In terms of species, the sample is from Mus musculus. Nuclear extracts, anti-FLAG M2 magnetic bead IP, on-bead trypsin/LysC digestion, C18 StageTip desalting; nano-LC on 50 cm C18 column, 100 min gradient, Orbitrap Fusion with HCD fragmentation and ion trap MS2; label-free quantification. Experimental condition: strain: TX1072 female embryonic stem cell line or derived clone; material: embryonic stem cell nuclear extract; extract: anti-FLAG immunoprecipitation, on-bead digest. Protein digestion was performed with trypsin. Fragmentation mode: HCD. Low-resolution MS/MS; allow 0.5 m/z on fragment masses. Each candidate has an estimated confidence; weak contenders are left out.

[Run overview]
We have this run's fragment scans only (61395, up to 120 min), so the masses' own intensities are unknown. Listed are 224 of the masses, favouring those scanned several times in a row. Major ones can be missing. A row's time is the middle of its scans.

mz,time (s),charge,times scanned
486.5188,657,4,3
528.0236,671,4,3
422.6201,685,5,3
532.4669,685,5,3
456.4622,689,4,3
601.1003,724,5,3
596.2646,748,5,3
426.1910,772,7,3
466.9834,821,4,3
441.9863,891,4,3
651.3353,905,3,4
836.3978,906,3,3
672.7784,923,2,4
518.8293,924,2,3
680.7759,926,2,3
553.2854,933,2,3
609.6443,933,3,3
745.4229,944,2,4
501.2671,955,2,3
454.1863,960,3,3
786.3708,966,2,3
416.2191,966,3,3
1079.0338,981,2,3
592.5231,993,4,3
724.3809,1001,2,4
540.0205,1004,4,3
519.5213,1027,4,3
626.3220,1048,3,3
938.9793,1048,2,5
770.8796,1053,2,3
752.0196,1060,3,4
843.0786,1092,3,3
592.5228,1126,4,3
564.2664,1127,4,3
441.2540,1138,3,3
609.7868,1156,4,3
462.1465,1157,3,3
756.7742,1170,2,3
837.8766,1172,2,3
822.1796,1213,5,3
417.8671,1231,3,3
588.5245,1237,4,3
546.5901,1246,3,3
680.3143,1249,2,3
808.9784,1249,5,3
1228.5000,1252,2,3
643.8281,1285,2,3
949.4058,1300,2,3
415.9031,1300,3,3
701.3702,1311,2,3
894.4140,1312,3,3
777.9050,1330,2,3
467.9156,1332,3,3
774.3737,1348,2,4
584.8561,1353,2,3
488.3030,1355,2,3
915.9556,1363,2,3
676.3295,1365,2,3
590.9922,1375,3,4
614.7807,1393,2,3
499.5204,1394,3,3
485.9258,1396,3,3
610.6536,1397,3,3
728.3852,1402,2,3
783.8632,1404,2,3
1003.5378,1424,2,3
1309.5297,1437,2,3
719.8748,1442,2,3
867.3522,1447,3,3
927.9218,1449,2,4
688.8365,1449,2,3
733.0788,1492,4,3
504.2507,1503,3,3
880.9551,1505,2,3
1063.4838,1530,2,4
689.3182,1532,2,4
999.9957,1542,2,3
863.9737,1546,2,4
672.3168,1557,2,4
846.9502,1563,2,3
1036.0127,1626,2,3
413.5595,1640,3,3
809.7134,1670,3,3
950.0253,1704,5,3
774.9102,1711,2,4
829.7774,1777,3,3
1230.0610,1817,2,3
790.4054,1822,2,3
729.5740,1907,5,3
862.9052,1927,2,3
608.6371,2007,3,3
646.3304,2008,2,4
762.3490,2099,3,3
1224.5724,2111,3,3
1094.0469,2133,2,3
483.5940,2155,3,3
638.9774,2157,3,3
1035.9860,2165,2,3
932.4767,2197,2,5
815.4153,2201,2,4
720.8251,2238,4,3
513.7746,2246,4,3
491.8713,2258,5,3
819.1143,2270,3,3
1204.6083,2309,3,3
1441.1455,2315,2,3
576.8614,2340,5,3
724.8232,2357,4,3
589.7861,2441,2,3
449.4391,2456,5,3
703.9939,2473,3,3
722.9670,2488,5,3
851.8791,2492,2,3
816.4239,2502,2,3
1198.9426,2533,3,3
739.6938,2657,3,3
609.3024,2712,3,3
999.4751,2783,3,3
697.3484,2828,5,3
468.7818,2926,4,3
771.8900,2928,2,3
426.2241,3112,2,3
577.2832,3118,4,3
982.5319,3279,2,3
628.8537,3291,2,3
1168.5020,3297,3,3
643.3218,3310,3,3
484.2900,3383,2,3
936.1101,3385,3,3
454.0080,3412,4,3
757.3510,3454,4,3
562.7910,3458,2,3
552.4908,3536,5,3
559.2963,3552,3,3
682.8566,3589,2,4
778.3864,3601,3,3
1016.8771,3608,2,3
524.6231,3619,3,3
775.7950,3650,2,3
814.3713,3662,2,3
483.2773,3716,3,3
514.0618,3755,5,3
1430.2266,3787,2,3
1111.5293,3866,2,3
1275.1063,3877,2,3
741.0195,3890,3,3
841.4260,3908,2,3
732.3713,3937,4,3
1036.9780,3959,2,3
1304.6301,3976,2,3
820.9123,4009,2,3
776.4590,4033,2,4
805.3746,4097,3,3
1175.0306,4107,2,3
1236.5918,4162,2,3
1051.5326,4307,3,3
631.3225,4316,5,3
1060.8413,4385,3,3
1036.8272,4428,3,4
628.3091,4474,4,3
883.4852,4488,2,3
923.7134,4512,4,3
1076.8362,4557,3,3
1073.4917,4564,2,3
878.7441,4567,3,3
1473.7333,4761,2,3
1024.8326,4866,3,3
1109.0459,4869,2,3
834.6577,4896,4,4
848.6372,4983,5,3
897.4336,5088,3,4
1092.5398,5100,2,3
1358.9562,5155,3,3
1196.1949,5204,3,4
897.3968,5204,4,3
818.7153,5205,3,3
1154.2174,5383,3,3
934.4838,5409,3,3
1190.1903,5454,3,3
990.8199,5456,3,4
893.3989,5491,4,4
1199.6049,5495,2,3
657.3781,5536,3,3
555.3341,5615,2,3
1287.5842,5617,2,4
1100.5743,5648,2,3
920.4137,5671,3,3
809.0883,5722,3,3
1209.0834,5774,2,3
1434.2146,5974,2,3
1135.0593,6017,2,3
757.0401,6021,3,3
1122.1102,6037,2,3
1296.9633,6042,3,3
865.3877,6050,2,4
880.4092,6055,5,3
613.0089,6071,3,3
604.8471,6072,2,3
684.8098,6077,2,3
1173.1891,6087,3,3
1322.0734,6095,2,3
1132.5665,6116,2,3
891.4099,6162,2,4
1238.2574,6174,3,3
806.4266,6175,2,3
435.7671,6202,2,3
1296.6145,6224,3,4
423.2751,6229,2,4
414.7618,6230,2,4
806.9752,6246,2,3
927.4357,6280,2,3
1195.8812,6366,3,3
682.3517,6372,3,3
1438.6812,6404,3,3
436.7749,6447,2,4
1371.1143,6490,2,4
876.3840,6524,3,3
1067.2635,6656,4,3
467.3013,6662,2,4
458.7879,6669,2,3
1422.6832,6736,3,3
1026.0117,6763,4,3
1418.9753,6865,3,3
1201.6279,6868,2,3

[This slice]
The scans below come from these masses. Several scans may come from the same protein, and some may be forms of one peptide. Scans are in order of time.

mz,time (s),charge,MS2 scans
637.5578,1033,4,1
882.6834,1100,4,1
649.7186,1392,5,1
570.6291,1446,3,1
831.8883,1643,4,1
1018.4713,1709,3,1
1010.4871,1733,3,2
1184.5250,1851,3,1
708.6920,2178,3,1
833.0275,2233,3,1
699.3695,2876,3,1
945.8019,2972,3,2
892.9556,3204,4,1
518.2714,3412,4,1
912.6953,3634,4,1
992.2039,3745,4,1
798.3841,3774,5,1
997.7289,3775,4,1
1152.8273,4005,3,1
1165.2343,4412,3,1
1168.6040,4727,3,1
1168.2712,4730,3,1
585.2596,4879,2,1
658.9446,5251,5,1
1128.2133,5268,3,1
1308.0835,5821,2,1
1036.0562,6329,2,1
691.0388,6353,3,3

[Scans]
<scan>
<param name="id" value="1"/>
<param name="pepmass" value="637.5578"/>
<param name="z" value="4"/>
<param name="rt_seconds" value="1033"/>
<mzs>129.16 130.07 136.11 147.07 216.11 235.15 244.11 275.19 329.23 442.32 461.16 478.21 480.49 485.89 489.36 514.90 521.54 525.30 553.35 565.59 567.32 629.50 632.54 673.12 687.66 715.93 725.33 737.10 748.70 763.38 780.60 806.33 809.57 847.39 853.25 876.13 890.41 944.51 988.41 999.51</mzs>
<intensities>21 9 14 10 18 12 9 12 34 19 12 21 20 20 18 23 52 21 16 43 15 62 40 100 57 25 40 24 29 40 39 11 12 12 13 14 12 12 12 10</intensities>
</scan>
ID: TSSRYS[+79.9663]PESQSQTVLHPRPGPR
Confidence: 60%
Next best: TS[+79.9663]SRYSPESQSQTVLHPRPGPR, 10%; TSS[+79.9663]RYSPESQSQTVLHPRPGPR, 5%; TSSRY[+79.9663]SPESQSQTVLHPRPGPR, 5%
Explained peaks (first sequence):
mz,ion
329.23,y3
565.59,y10++
629.50,y11++
673.12,y12++
737.10,y13++
780.60,y14++
988.41,b8
890.41,b8-H3PO4
489.36,b9-H3PO4++
553.35,b10-H3PO4++
567.32,a5
514.90,y9++ or y14-H2O+++
136.11,immonium Y

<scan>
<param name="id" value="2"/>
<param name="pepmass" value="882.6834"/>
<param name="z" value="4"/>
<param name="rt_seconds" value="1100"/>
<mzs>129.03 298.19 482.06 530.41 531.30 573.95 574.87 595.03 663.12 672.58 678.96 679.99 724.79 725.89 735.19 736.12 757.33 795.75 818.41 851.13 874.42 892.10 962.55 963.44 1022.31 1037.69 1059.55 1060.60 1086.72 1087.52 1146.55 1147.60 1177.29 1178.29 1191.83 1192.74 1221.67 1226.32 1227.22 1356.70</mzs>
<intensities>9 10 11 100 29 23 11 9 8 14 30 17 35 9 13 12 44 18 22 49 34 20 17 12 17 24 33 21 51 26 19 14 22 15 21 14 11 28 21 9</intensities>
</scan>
ID: GSRPGKS[+79.9663]PERSHIPSEPYEPISPPQGPAVHEK
Confidence: 55%
Next best: GS[+79.9663]RPGKSPERSHIPSEPYEPISPPQGPAVHEK, 20%; GSRPGKSPERS[+79.9663]HIPSEPYEPISPPQGPAVHEK, 5%
Explained peaks (first sequence):
mz,ion
962.55,y9
482.06,y9++
1059.55,y10
530.41,y10++
1146.55,y11
573.95,y11++
892.10,b16++
1022.31,b18++
757.33,b20+++
1191.83,b21++
129.03,y1-H2O
1037.69,b19-H3PO4++
1226.32,b22-H2O++
595.03,b16+++ or b17-H3PO4+++
678.96,b12++ or y13++
724.79,b19+++ or y20+++
735.19,b14-H3PO4++ or b13++
1086.72,y20++ or b19++
1356.70,y13 or b12
963.44,y9 iso1
1060.60,y10 iso1
1147.60,y11 iso1

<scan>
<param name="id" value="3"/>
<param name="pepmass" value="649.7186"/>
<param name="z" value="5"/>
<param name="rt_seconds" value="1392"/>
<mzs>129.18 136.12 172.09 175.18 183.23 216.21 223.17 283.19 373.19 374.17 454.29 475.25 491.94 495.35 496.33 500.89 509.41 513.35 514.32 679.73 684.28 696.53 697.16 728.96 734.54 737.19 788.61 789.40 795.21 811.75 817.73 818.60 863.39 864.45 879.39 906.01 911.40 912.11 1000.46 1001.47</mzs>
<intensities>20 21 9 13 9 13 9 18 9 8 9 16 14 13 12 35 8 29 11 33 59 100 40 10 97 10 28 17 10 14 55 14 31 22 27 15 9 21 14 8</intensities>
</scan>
ID: SKSPIPGQSYLGTERPSSVSSVHSEGDYHR
Confidence: 90%
Explained peaks:
mz,ion
175.18,y1
475.25,y3
863.39,y7
1000.46,y8
500.89,y8++
696.53,y19+++
788.61,y21+++
817.73,y22+++
879.39,y24+++
216.21,b2
513.35,b5
495.35,b5-H2O
136.12,immonium Y
514.32,b5 iso1
1001.47,y8 iso1

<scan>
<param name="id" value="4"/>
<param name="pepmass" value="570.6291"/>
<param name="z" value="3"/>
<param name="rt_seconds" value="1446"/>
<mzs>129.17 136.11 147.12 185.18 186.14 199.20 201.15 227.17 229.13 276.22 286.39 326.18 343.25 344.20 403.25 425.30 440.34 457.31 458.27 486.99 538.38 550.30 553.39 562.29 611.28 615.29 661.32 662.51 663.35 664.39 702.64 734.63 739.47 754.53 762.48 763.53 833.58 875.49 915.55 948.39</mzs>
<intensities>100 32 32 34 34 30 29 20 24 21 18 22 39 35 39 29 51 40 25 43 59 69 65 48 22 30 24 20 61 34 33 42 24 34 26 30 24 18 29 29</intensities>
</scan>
ID: GQQGHPNASAVLFGQAK
Confidence: 99%
Explained peaks:
mz,ion
147.12,y1
403.25,y4
550.30,y5
663.35,y6
762.48,y7
833.58,y8
553.39,y11++
186.14,b2
948.39,b10
129.17,y1-H2O
201.15,y2-NH3
661.32,y13-H2O++
664.39,y6 iso1

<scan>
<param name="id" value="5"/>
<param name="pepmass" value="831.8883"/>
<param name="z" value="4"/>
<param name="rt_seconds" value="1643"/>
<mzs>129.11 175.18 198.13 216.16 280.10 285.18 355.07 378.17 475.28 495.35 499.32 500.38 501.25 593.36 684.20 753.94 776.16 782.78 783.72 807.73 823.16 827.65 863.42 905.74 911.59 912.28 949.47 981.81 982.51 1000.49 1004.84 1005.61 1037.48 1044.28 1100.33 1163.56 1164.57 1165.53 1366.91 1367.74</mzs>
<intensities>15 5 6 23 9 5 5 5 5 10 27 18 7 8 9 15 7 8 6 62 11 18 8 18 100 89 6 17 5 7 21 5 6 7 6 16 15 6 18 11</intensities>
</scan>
Against scan 3, this peptide measures about 79.97 Da heavier. Recurring here: that scan's b2, y1, y3, y7 and y8. Shifted by that mass: that scan's b5 to 593.36.
ID: SKS[+79.9663]PIPGQSYLGTERPSSVSSVHSEGDYHR
Confidence: 85%
Explained peaks:
mz,ion
175.18,y1
475.28,y3
863.42,y7
1000.49,y8
1044.28,y19++
1366.91,y25++
911.59,y25+++
949.47,y26+++
981.81,y27+++
1037.48,y28+++
216.16,b2
593.36,b5
1163.56,b22++
912.28,b26+++
982.51,y8-H2O
905.74,y25-H2O+++
198.13,b2-H2O
285.18,b3-H3PO4
495.35,b5-H3PO4
355.07,a3
782.78,y21-H2O+++ or y21-NH3+++
807.73,prec-H3PO4++++
827.65,prec-H2O++++

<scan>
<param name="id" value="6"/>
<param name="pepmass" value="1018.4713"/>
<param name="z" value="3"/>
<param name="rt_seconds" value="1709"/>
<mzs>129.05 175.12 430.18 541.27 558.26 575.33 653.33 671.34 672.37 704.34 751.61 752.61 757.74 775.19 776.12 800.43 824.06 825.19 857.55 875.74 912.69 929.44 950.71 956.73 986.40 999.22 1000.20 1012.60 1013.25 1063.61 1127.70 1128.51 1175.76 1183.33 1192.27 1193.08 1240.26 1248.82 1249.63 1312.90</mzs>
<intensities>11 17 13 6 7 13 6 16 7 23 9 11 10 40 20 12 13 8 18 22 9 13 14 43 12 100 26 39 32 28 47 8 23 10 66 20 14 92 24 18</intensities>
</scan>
ID: ADNEKLEEQPGEQAPRELAEDEPSTDR
Confidence: 90%
Explained peaks:
mz,ion
175.12,y1
575.33,y5
704.34,y6
757.74,y13++
857.55,y15++
950.71,y17++
999.22,y18++
1127.70,y20++
1192.27,y21++
1248.82,y22++
1312.90,y23++
875.74,y23+++
956.73,y25+++
430.18,b4
671.34,b6
800.43,b7
929.44,b8
1175.76,b21++
1240.26,b22++
541.27,b5-NH3
653.33,b6-H2O
1012.60,prec-H2O+++
672.37,b6 iso1

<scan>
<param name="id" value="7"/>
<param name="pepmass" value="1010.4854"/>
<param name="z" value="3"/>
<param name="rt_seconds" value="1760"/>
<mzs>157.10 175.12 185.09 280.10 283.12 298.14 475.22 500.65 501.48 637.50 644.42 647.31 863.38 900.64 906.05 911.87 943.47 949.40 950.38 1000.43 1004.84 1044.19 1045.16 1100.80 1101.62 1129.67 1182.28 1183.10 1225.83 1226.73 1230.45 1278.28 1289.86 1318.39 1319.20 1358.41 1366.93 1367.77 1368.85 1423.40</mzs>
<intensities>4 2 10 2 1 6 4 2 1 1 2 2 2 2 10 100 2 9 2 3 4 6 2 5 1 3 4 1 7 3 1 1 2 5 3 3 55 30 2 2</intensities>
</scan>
Compared with scan 3, this peptide measures about 215.12 Da lighter. Shared peaks include scan 3's y1, y3 and y7. Shifted by that mass: scan 3's b5 to 298.14 (b3 here).
ID: SPIPGQSYLGTERPSSVSSVHSEGDYHR
Confidence: 99%
Explained peaks:
mz,ion
175.12,y1
475.22,y3
647.31,y5
863.38,y7
900.64,y16++
1044.19,y19++
1100.80,y20++
1182.28,y21++
1225.83,y22++
1318.39,y24++
1366.93,y25++
911.87,y25+++
949.40,y26+++
185.09,b2
298.14,b3
943.47,b9

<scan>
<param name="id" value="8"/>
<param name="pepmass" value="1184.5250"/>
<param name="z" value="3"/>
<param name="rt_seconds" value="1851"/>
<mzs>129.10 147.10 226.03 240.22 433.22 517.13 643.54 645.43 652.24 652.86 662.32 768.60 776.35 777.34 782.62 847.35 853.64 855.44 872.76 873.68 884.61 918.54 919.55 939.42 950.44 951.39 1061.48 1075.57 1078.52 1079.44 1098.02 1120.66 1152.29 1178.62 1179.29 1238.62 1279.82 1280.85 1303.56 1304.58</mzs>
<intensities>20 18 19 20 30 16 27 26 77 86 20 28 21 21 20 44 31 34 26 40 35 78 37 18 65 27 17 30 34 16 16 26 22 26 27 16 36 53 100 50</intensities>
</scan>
ID: TSLSQKPLNNNSEGDAEGFGSDPQQCANNDSAQK
Confidence: 90%
Explained peaks:
mz,ion
147.10,y1
433.22,y4
662.32,y6
776.35,y7
847.35,y8
950.44,y9
1078.52,y10
1303.56,y12
652.24,y12++
517.13,b5
645.43,b6
855.44,b8
129.10,y1-H2O
939.42,y18-H2O++
951.39,y9 iso1
1079.44,y10 iso1
1304.58,y12 iso1

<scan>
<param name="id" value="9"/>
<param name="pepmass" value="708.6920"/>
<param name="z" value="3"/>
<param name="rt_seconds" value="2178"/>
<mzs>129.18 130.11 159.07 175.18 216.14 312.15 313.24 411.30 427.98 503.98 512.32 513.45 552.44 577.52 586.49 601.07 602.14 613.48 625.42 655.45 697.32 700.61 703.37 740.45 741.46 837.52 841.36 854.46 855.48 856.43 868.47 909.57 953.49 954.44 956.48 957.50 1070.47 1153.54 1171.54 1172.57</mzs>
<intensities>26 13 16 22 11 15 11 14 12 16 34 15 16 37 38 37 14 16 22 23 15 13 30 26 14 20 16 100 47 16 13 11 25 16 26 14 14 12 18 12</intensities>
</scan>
ID: AAVRQEWDNTVNDLTVHR
Confidence: 99%
Explained peaks:
mz,ion
175.18,y1
312.15,y2
411.30,y3
512.32,y4
625.42,y5
740.45,y6
854.46,y7
427.98,y7++
953.49,y8
655.45,b6
841.36,b7
956.48,b8
1070.47,b9
1171.54,b10
586.49,b10++
837.52,y7-NH3
1153.54,b10-H2O
577.52,b10-H2O++
159.07,immonium W
513.45,y4 iso1
741.46,y6 iso1
855.48,y7 iso1
954.44,y8 iso1
957.50,b8 iso1
1172.57,b10 iso1

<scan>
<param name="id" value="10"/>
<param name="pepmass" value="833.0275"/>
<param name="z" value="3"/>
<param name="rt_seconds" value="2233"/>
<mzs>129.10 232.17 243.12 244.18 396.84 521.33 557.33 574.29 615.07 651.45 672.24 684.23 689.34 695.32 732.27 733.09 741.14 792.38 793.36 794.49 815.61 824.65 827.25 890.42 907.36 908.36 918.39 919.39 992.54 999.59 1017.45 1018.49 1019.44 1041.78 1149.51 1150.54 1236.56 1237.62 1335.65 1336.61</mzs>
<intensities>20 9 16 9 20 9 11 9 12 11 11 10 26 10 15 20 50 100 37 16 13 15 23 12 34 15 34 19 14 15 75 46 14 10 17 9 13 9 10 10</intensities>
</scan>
ID: SQVSHTDYVPSFNQDPSSCGEGR
Confidence: 90%
Explained peaks:
mz,ion
232.17,y2
695.32,y7
792.38,y8
396.84,y8++
907.36,y9
1149.51,y11
741.14,y14++
918.39,b8
1017.45,b9
521.33,y5 or b5-H2O
890.42,a8 or y9-NH3
827.25,prec-H2O+++
793.36,y8 iso1
908.36,y9 iso1
919.39,b8 iso1
1018.49,b9 iso1
1150.54,y11 iso1

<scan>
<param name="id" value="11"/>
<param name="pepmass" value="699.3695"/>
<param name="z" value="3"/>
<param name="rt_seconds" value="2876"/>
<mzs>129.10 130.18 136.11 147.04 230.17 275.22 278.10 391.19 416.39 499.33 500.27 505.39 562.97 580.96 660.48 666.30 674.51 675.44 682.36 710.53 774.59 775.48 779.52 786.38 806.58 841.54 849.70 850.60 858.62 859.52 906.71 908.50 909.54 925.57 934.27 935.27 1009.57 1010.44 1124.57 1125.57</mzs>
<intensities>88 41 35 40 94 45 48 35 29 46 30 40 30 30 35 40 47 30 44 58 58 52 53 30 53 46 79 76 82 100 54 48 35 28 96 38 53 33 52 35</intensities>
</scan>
ID: TQMQKELLDTELDLYKK
Confidence: 99%
Explained peaks:
mz,ion
147.04,y1
275.22,y2
666.30,y5
779.52,y6
908.50,y7
1009.57,y8
505.39,y8++
1124.57,y9
562.97,y9++
934.27,y15++
230.17,b2
859.52,b7
129.10,y1-H2O
136.11,immonium Y
909.54,y7 iso1
1010.44,y8 iso1
1125.57,y9 iso1

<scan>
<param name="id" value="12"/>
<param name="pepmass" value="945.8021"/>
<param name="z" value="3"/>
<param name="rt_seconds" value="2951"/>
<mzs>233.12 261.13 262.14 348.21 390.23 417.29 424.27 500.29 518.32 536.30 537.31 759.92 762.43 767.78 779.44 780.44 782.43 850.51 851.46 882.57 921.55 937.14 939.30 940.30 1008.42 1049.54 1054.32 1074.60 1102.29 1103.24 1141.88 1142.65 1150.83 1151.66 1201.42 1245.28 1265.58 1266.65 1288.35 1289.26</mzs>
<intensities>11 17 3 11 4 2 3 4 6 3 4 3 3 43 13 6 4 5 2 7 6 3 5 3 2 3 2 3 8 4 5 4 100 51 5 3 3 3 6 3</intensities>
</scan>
ID: M[+15.9949]LSSTPPTQIACAPSAITQAAPHQQNR
Confidence: 99%
Explained peaks:
mz,ion
417.29,y3
779.44,y6
390.23,y6++
850.51,y7
921.55,y8
1049.54,y9
759.92,y14++
882.57,y17++
939.30,y18++
1102.29,y21++
1150.83,y22++
767.78,y22+++
1288.35,y25++
261.13,b2
348.21,b3
536.30,b5
762.43,y6-NH3
518.32,b5-H2O
233.12,a2
780.44,y6 iso1
851.46,y7 iso1

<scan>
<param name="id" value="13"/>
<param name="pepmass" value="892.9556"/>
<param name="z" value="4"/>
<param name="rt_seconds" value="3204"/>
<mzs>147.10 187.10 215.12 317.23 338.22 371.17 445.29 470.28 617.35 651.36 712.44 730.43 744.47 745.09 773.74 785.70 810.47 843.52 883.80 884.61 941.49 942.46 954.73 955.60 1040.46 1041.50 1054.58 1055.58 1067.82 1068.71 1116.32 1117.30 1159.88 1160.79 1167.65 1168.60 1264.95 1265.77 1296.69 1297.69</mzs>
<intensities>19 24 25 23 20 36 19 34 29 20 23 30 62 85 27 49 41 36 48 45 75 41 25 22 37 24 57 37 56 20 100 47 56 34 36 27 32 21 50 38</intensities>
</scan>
ID: SHIPSEPYEPISPPQGPAVHEKQDSMLLLSQR isolated at M+1
Confidence: 55%
Next best: SHIPSEPYEPISPPQGPAVHEKQDSMLLLSQ[+0.9840]R, 20%
Explained peaks (first sequence):
mz,ion
954.73,y17++
1067.82,y19++
1116.32,y20++
744.47,y20+++
1159.88,y21++
773.74,y21+++
1264.95,y23++
338.22,b3
651.36,b6
1040.46,b9
317.23,b6-H2O++
730.43,b7-H2O
712.44,y6-NH3 or y19+++
843.52,y23+++ or y7-NH3
1041.50,b9 iso1

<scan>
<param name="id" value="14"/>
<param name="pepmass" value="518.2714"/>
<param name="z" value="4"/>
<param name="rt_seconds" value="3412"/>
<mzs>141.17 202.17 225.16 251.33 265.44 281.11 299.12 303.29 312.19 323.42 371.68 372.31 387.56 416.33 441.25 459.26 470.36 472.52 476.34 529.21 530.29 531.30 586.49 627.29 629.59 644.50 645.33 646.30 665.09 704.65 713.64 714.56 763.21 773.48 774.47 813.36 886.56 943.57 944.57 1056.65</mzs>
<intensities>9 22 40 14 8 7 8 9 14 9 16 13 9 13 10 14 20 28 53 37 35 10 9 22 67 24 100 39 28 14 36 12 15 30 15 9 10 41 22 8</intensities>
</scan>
ID: SHSFADPASNLGLEDIIRK
Confidence: 99%
Explained peaks:
mz,ion
303.29,y2
416.33,y3
265.44,y4++
644.50,y5
773.48,y6
387.56,y6++
886.56,y7
943.57,y8
472.52,y8++
1056.65,y9
529.21,y9++
629.59,y11++
665.09,y12++
713.64,y13++
476.34,y13+++
225.16,b2
312.19,b3
459.26,b4
645.33,b6
323.42,b6++
371.68,b7++
813.36,b8
441.25,b4-H2O
627.29,b6-H2O
646.30,b6 iso1
774.47,y6 iso1
944.57,y8 iso1

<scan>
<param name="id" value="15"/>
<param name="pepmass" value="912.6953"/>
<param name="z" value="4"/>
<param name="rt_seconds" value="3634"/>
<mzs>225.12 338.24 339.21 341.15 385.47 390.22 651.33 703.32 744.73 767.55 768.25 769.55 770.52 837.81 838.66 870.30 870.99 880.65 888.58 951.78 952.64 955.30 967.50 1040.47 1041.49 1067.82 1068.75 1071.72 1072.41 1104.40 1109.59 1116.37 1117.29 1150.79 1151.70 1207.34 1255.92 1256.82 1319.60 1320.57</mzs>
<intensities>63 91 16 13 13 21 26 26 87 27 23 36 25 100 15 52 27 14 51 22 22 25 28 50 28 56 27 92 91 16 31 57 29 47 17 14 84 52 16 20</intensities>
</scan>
ID: SHIPSEPYEPIS[+79.9663]PPQGPAVHEKQDSMLLLSQR
Confidence: 75%
Next best: SHIPSEPY[+79.9663]EPISPPQGPAVHEKQDSMLLLSQR, 5%
Explained peaks (first sequence):
mz,ion
390.22,y3
955.30,y17++
1067.82,y19++
1116.37,y20++
1104.40,y29+++
225.12,b2
338.24,b3
651.33,b6
1040.47,b9
1150.79,y21-H3PO4++
1207.34,y22-H3PO4++
1320.57,y24-H3PO4++
1319.60,b12-H3PO4
744.73,y20+++ or b21-H3PO4+++
837.81,y22+++ or y23-H3PO4+++
870.30,y23+++ or b15++
967.50,y25+++ or y26-H3PO4+++
1109.59,y30-H3PO4+++ or a10
1255.92,y23-H3PO4++ or y22++
888.58,prec-H3PO4++++
1041.49,b9 iso1

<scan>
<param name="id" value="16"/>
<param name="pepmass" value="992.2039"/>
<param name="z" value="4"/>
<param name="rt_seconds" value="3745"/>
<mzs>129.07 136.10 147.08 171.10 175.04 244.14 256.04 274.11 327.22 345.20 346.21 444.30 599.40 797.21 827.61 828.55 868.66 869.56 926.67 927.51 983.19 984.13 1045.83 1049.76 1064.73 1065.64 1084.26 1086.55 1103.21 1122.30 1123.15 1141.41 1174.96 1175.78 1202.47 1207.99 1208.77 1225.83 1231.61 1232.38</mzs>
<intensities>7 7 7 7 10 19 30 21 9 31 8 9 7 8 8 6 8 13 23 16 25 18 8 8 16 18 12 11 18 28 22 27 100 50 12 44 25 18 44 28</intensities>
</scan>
ID: SSVAVTNGGVEHDLDQIDYIDSCTTEEEENDVKQPK isolated at M+1
Confidence: 85%
Explained peaks:
mz,ion
244.14,y2
599.40,y5
1086.55,y9
926.67,y16++
1064.73,y18++
1122.30,y19++
1084.26,y28+++
1103.21,y29+++
1174.96,y31+++
1207.99,y32+++
1231.61,y33+++
175.04,b2
274.11,b3
345.20,b4
444.30,b5
129.07,y1-H2O
256.04,b3-H2O
327.22,b4-H2O
136.10,immonium Y

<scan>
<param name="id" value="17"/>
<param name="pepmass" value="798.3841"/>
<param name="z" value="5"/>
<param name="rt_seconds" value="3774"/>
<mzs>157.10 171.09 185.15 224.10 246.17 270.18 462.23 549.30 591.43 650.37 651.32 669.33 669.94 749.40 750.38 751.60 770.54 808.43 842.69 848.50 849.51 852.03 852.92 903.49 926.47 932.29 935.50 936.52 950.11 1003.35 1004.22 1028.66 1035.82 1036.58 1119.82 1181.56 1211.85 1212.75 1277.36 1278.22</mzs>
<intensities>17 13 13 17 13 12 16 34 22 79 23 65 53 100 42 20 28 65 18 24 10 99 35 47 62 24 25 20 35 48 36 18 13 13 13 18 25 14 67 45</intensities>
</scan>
ID: ALMGSFDDKVEDHGVVMSHPVGIMPGSASTSVVTSSEAR
Confidence: 90%
Explained peaks:
mz,ion
246.17,y2
462.23,y4
549.30,y5
650.37,y6
749.40,y7
848.50,y8
935.50,y9
669.94,y14++
1035.82,y21++
185.15,b2
1028.66,b19++
770.54,b22+++
1211.85,b23++
808.43,b23+++
1277.36,b24++
852.03,b24+++
903.49,b26+++
932.29,b27+++
157.10,y1-H2O or a2
651.32,y6 iso1
750.38,y7 iso1
849.51,y8 iso1

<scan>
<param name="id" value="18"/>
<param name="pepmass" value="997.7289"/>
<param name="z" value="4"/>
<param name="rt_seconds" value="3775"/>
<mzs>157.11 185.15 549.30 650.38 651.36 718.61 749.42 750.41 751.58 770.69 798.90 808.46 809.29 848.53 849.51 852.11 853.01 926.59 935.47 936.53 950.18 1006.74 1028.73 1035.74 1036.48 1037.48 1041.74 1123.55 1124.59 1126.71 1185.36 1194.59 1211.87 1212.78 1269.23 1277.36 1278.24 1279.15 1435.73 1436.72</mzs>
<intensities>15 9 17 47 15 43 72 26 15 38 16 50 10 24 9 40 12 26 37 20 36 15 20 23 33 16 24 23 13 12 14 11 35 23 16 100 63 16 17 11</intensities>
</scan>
The same neutral mass as scan 17, at another charge and at about the same time. Shared peaks include that scan's b24++, b24+++, y5, y6, y7, y8, y9 and y21++.
ID: ALMGSFDDKVEDHGVVMSHPVGIMPGSASTSVVTSSEAR
Confidence: 90%
Explained peaks:
mz,ion
549.30,y5
650.38,y6
749.42,y7
848.53,y8
935.47,y9
1036.48,y10
1123.55,y11
1194.59,y12
1435.73,y15
1035.74,y21++
185.15,b2
1028.73,b19++
1126.71,b21++
770.69,b22+++
1211.87,b23++
808.46,b23+++
1277.36,b24++
852.11,b24+++
157.11,y1-H2O or a2
718.61,b20+++ or y15++
651.36,y6 iso1
750.41,y7 iso1
849.51,y8 iso1
936.53,y9 iso1
1037.48,y10 iso1
1124.59,y11 iso1
1436.72,y15 iso1

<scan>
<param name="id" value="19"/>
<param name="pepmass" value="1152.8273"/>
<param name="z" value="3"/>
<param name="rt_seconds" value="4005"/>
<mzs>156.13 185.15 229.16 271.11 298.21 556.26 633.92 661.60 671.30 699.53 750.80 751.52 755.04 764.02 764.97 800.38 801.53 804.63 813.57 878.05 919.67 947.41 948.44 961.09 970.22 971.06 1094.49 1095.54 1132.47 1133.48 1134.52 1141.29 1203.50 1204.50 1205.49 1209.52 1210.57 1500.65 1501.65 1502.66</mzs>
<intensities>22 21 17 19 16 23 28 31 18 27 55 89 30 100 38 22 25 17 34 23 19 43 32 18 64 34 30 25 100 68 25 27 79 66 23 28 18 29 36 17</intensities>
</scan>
ID: TEDSVRNYEDGMEVETTPTVAGQFEDADVDH
Confidence: 99%
Explained peaks:
mz,ion
156.13,y1
271.11,y2
556.26,y5
671.30,y6
800.38,y7
947.41,y8
1132.47,y10
1203.50,y11
1500.65,y14
750.80,y14++
801.53,y15++
1094.49,b9
1209.52,b10
633.92,b11++
699.53,b12++
764.02,b13++
813.57,b14++
878.05,b15++
919.67,b16-H2O++
948.44,y8 iso1
1095.54,b9 iso1
1133.48,y10 iso1
1204.50,y11 iso1
1210.57,b10 iso1

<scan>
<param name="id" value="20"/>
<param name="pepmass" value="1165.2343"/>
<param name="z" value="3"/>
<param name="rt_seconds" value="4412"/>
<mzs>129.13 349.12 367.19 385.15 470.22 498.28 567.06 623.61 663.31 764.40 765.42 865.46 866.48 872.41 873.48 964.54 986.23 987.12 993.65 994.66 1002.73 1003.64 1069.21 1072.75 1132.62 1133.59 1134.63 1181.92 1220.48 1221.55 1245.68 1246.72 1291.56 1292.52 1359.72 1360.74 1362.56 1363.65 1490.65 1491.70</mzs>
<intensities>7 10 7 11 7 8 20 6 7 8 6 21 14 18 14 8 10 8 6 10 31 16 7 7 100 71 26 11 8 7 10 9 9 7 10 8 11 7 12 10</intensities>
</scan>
ID: KLNSSGGGDSDMAAAQPGTEIFNLPAVTTSGAVSSR
Confidence: 90%
Explained peaks:
mz,ion
349.12,y3
663.31,y7
764.40,y8
865.46,y9
964.54,y10
1132.62,y12
567.06,y12++
1245.68,y13
623.61,y13++
1359.72,y14
1002.73,y20++
1220.48,b13
1291.56,b14
1362.56,b15
1490.65,b16
994.66,b21++
1181.92,b24++
993.65,y20-H2O++
866.48,y9 iso1
1133.59,y12 iso1
1221.55,b13 iso1
1246.72,y13 iso1
1292.52,b14 iso1
1360.74,y14 iso1
1363.65,b15 iso1
1491.70,b16 iso1

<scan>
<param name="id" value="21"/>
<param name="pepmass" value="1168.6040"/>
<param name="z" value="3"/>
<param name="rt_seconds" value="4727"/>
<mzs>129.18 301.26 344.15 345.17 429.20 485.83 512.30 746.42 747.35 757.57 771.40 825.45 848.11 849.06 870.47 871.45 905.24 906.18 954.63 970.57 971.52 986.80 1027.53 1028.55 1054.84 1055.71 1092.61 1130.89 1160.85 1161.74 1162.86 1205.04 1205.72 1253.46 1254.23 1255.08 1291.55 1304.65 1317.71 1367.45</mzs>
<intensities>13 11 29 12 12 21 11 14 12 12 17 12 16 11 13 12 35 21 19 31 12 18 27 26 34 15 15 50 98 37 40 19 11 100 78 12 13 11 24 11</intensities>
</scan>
ID: IDDIADGAVKPPPN[+0.9840]KYPIFFFGTHETAFLGPK
Confidence: 65%
Explained peaks:
mz,ion
301.26,y3
1304.65,y12
905.24,y16++
986.80,y17++
1205.04,y21++
1317.71,y23++
1367.45,y24++
954.63,y26+++
1130.89,y31+++
344.15,b3
771.40,b8
870.47,b9
1027.53,b19++
1253.46,b23++
129.18,y1-H2O
429.20,a4
970.57,a10
1162.86,prec-H2O+++

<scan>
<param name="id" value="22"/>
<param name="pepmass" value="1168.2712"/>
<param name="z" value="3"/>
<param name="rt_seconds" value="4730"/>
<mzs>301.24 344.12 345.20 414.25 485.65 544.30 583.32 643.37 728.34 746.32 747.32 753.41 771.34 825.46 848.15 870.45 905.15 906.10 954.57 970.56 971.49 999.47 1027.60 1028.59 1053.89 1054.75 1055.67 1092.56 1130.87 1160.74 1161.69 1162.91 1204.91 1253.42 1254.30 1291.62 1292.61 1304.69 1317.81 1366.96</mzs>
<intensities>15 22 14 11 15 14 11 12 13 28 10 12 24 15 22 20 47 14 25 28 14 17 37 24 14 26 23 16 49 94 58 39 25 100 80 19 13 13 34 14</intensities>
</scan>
ID: IDDIADGAVKPPPNKYPIFFFGTHETAFLGPK
Confidence: 90%
Explained peaks:
mz,ion
301.24,y3
414.25,y4
999.47,y9
1304.69,y12
905.15,y16++
1204.91,y21++
1253.42,y22++
1366.96,y24++
954.57,y26+++
1053.89,y29+++
1092.56,y30+++
1130.87,y31+++
344.12,b3
643.37,b6
771.34,b8
870.45,b9
848.15,b16++
544.30,y5-NH3
753.41,b8-H2O
970.56,a10

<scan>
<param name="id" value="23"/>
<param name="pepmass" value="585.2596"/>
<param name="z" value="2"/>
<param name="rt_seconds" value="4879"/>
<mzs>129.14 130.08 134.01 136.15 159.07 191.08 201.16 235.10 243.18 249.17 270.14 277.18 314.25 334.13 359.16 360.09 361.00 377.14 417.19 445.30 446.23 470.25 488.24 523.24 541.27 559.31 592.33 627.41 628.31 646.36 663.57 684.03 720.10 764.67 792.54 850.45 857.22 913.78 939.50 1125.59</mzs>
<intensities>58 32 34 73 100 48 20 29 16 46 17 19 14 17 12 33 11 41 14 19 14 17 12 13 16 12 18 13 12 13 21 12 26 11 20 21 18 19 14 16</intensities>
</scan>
ID: SSLEAASFWGD
Confidence: 99%
Explained peaks:
mz,ion
134.01,y1
191.08,y2
377.14,y3
417.19,b4
488.24,b5
559.31,b6
646.36,b7
359.16,y3-H2O
270.14,b3-H2O
470.25,b5-H2O
541.27,b6-H2O
159.07,immonium W

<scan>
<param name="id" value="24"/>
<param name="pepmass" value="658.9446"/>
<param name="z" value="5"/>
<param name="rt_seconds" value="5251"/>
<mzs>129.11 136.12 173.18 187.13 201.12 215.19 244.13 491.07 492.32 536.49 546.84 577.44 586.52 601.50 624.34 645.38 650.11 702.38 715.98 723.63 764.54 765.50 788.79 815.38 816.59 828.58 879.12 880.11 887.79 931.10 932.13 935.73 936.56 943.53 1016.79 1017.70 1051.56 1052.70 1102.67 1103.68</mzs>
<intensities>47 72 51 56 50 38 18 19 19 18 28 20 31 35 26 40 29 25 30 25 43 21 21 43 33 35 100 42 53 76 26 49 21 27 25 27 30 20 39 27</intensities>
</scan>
ID: LSIMKEILSDQYLTQDVLEKSDHLMAAAK
Confidence: 90%
Explained peaks:
mz,ion
491.07,y5
943.53,y9
536.49,y10++
764.54,y14++
828.58,y15++
879.12,y16++
935.73,y17++
624.34,y17+++
1016.79,y18++
788.79,y21+++
201.12,b2
702.38,b6
815.38,b7
129.11,y1-H2O
546.84,y15-H2O+++
931.10,b16-H2O++
173.18,a2
136.12,immonium Y

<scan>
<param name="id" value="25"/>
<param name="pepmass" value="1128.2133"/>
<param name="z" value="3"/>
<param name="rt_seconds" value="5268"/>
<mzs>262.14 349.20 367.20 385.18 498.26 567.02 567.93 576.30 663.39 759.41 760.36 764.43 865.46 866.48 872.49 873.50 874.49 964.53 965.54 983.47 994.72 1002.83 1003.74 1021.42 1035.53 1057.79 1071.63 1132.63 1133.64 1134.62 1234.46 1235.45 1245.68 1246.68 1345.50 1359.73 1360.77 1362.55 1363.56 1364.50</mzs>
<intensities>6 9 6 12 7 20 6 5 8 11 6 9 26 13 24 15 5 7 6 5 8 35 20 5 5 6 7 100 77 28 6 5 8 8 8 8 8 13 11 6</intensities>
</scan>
ID: LNSSGGGDSDM[+15.9949]AAAQPGTEIFNLPAVTTSGAVSSR isolated at M+1
Confidence: 55%
Next best: LN[+0.9840]SSGGGDSDM[+15.9949]AAAQPGTEIFNLPAVTTSGAVSSR, 15%; LNSSGGGDSDMAAAQP[+15.9949]GTEIFNLPAVTTSGAVSSR isolated at M+1, 15%
Explained peaks (first sequence):
mz,ion
262.14,y2
349.20,y3
576.30,y6
663.39,y7
764.43,y8
865.46,y9
964.53,y10
1035.53,y11
1132.63,y12
567.02,y12++
1245.68,y13
1359.73,y14
1002.83,y20++
1246.68,y25++
1057.79,y21-H2O++
385.18,b4-NH3
498.26,b6-H2O
866.48,y9 iso1
965.54,y10 iso1
1133.64,y12 iso1

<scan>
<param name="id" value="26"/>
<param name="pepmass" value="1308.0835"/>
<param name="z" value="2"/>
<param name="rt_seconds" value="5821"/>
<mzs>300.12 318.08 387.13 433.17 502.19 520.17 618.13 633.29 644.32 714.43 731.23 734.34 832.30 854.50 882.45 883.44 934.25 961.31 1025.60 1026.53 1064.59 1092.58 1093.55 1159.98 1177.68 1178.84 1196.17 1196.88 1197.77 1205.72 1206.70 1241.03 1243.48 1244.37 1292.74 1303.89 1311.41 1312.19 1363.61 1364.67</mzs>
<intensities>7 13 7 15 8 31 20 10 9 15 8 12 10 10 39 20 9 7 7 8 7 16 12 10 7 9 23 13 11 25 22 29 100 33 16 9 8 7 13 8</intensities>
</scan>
ID: IWEREPAPLLSAQYETLSDS[+79.9663]DD
Confidence: 70%
Next best: IWEREPAPLLSAQYETLS[+79.9663]DSDD, 25%
Explained peaks (first sequence):
mz,ion
618.13,y5
731.23,y6
832.30,y7
961.31,y8
300.12,b2
714.43,b5
882.45,b7
1092.58,b9
1205.72,b10
1292.74,b11
1363.61,b12
318.08,y3-H3PO4
433.17,y4-H3PO4
520.17,y5-H3PO4
633.29,y6-H3PO4
734.34,y7-H3PO4
1026.53,y9-H3PO4
854.50,a7
1064.59,a9
1177.68,a10
883.44,b7 iso1
1093.55,b9 iso1
1206.70,b10 iso1
1364.67,b12 iso1

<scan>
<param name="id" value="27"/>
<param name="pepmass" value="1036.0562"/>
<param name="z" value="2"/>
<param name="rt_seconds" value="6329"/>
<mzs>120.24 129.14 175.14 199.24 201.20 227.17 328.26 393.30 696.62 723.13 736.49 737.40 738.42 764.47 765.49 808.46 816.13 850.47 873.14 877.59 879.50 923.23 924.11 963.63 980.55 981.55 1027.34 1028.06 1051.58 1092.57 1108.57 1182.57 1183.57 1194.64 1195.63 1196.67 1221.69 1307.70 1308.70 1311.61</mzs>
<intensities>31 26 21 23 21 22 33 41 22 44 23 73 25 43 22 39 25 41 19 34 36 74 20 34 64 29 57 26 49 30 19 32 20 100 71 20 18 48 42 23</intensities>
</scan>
ID: LITLADHICQIITQDFAR
Confidence: 99%
Explained peaks:
mz,ion
175.14,y1
393.30,y3
737.40,y6
850.47,y7
963.63,y8
1194.64,y10
1307.70,y11
723.13,y12++
816.13,y14++
923.23,y16++
227.17,b2
328.26,b3
764.47,b7
877.59,b8
980.55,b9
1108.57,b10
1221.69,b11
199.24,a2
736.49,a7
1027.34,prec-H2O++
120.24,immonium F
738.42,y6 iso1
765.49,b7 iso1
981.55,b9 iso1
1195.63,y10 iso1
1308.70,y11 iso1

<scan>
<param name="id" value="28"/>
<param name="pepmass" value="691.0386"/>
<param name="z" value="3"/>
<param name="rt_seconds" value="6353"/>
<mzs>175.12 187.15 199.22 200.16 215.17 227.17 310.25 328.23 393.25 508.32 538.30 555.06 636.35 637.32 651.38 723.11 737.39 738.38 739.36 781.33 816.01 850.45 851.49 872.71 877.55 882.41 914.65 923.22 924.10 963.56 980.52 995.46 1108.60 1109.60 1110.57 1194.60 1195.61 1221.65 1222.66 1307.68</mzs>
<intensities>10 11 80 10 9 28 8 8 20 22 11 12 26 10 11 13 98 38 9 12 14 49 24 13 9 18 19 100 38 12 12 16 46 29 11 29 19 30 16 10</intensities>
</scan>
Same neutral mass as scan 27, at another charge and at about the same time. Recurring here: scan 27's y6, y7, y8, y10, y11, y12++, y14++ and y16++.
ID: LITLADHICQIITQDFAR
Confidence: 99%
Explained peaks:
mz,ion
175.12,y1
393.25,y3
508.32,y4
636.35,y5
737.39,y6
850.45,y7
963.56,y8
1194.60,y10
1307.68,y11
723.11,y12++
816.01,y14++
872.71,y15++
923.22,y16++
227.17,b2
328.23,b3
877.55,b8
980.52,b9
1108.60,b10
555.06,b10++
1221.65,b11
310.25,b3-H2O
199.22,a2
637.32,y5 iso1
738.38,y6 iso1
851.49,y7 iso1
1109.60,b10 iso1
1195.61,y10 iso1
1222.66,b11 iso1

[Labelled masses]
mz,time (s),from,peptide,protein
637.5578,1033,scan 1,TSSRYS[+79.9663]PESQSQTVLHPRPGPR (site uncertain),Ncor1
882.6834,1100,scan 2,GSRPGKS[+79.9663]PERSHIPSEPYEPISPPQGPAVHEK (uncertain),"Ncor1, if the peptide is right"
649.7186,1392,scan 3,SKSPIPGQSYLGTERPSSVSSVHSEGDYHR,Ncor1
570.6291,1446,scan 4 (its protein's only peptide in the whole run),GQQGHPNASAVLFGQAK,Paxip1 (rests on one peptide)
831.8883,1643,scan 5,SKS[+79.9663]PIPGQSYLGTERPSSVSSVHSEGDYHR,Ncor1
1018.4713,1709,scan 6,ADNEKLEEQPGEQAPRELAEDEPSTDR,Hdgfl2
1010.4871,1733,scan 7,SPIPGQSYLGTERPSSVSSVHSEGDYHR,Ncor1
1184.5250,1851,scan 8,TSLSQKPLNNNSEGDAEGFGSDPQQCANNDSAQK,Peak1
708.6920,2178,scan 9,AAVRQEWDNTVNDLTVHR,Spice1
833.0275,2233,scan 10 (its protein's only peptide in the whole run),SQVSHTDYVPSFNQDPSSCGEGR,Tssc4 (rests on one peptide)
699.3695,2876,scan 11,TQMQKELLDTELDLYKK,Rbm26
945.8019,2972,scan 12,M[+15.9949]LSSTPPTQIACAPSAITQAAPHQQNR,Ncor1
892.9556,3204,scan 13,SHIPSEPYEPISPPQGPAVHEKQDSMLLLSQR isolated at M+1 (uncertain),"Ncor1, if the peptide is right"
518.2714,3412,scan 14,SHSFADPASNLGLEDIIRK,Ncor1
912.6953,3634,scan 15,SHIPSEPYEPIS[+79.9663]PPQGPAVHEKQDSMLLLSQR (uncertain),"Ncor1, if the peptide is right"
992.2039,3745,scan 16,SSVAVTNGGVEHDLDQIDYIDSCTTEEEENDVKQPK isolated at M+1,Lrch3
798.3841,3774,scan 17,ALMGSFDDKVEDHGVVMSHPVGIMPGSASTSVVTSSEAR,Ncor1
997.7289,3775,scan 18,ALMGSFDDKVEDHGVVMSHPVGIMPGSASTSVVTSSEAR,Ncor1
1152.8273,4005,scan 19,TEDSVRNYEDGMEVETTPTVAGQFEDADVDH,Clns1a
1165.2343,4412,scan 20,KLNSSGGGDSDMAAAQPGTEIFNLPAVTTSGAVSSR,Ncor1
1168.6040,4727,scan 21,IDDIADGAVKPPPN[+0.9840]KYPIFFFGTHETAFLGPK (uncertain),"Hdgfl2, if the peptide is right"
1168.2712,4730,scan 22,IDDIADGAVKPPPNKYPIFFFGTHETAFLGPK,Hdgfl2
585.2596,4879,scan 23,SSLEAASFWGD,Riok2
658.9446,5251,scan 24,LSIMKEILSDQYLTQDVLEKSDHLMAAAK,Spice1
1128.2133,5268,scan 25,LNSSGGGDSDM[+15.9949]AAAQPGTEIFNLPAVTTSGAVSSR isolated at M+1 (modification uncertain),Ncor1
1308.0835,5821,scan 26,IWEREPAPLLSAQYETLSDS[+79.9663]DD (site uncertain),Ncor1
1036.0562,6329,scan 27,LITLADHICQIITQDFAR,Ncor1
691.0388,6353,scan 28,LITLADHICQIITQDFAR,Ncor1

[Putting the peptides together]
- Scans 1, 3, 5, 7, 12, 14, 17, 18, 20, 25, 26, 27 and 28: 10 peptides of Nuclear receptor corepressor 1 (Ncor1, Q60974). These scans cover residues 2066-2083, 2111-2132, 2229-2322, 2348-2377 and 2405-2453 of its 2453 residues. Scans 2, 13 and 15 may belong here too.
- Scans 6 and 22: 2 peptides of Hepatoma-derived growth factor-related protein 2 (Hdgfl2, Q3UMU9). These scans cover residues 25-56 and 567-593 of its 669 residues. Scan 21 may belong here too.
- Scans 9 and 24: 2 peptides of Spindle and centriole-associated protein 1 (Spice1, Q8C804). These scans cover residues 25-42 and 91-119 of its 860 residues.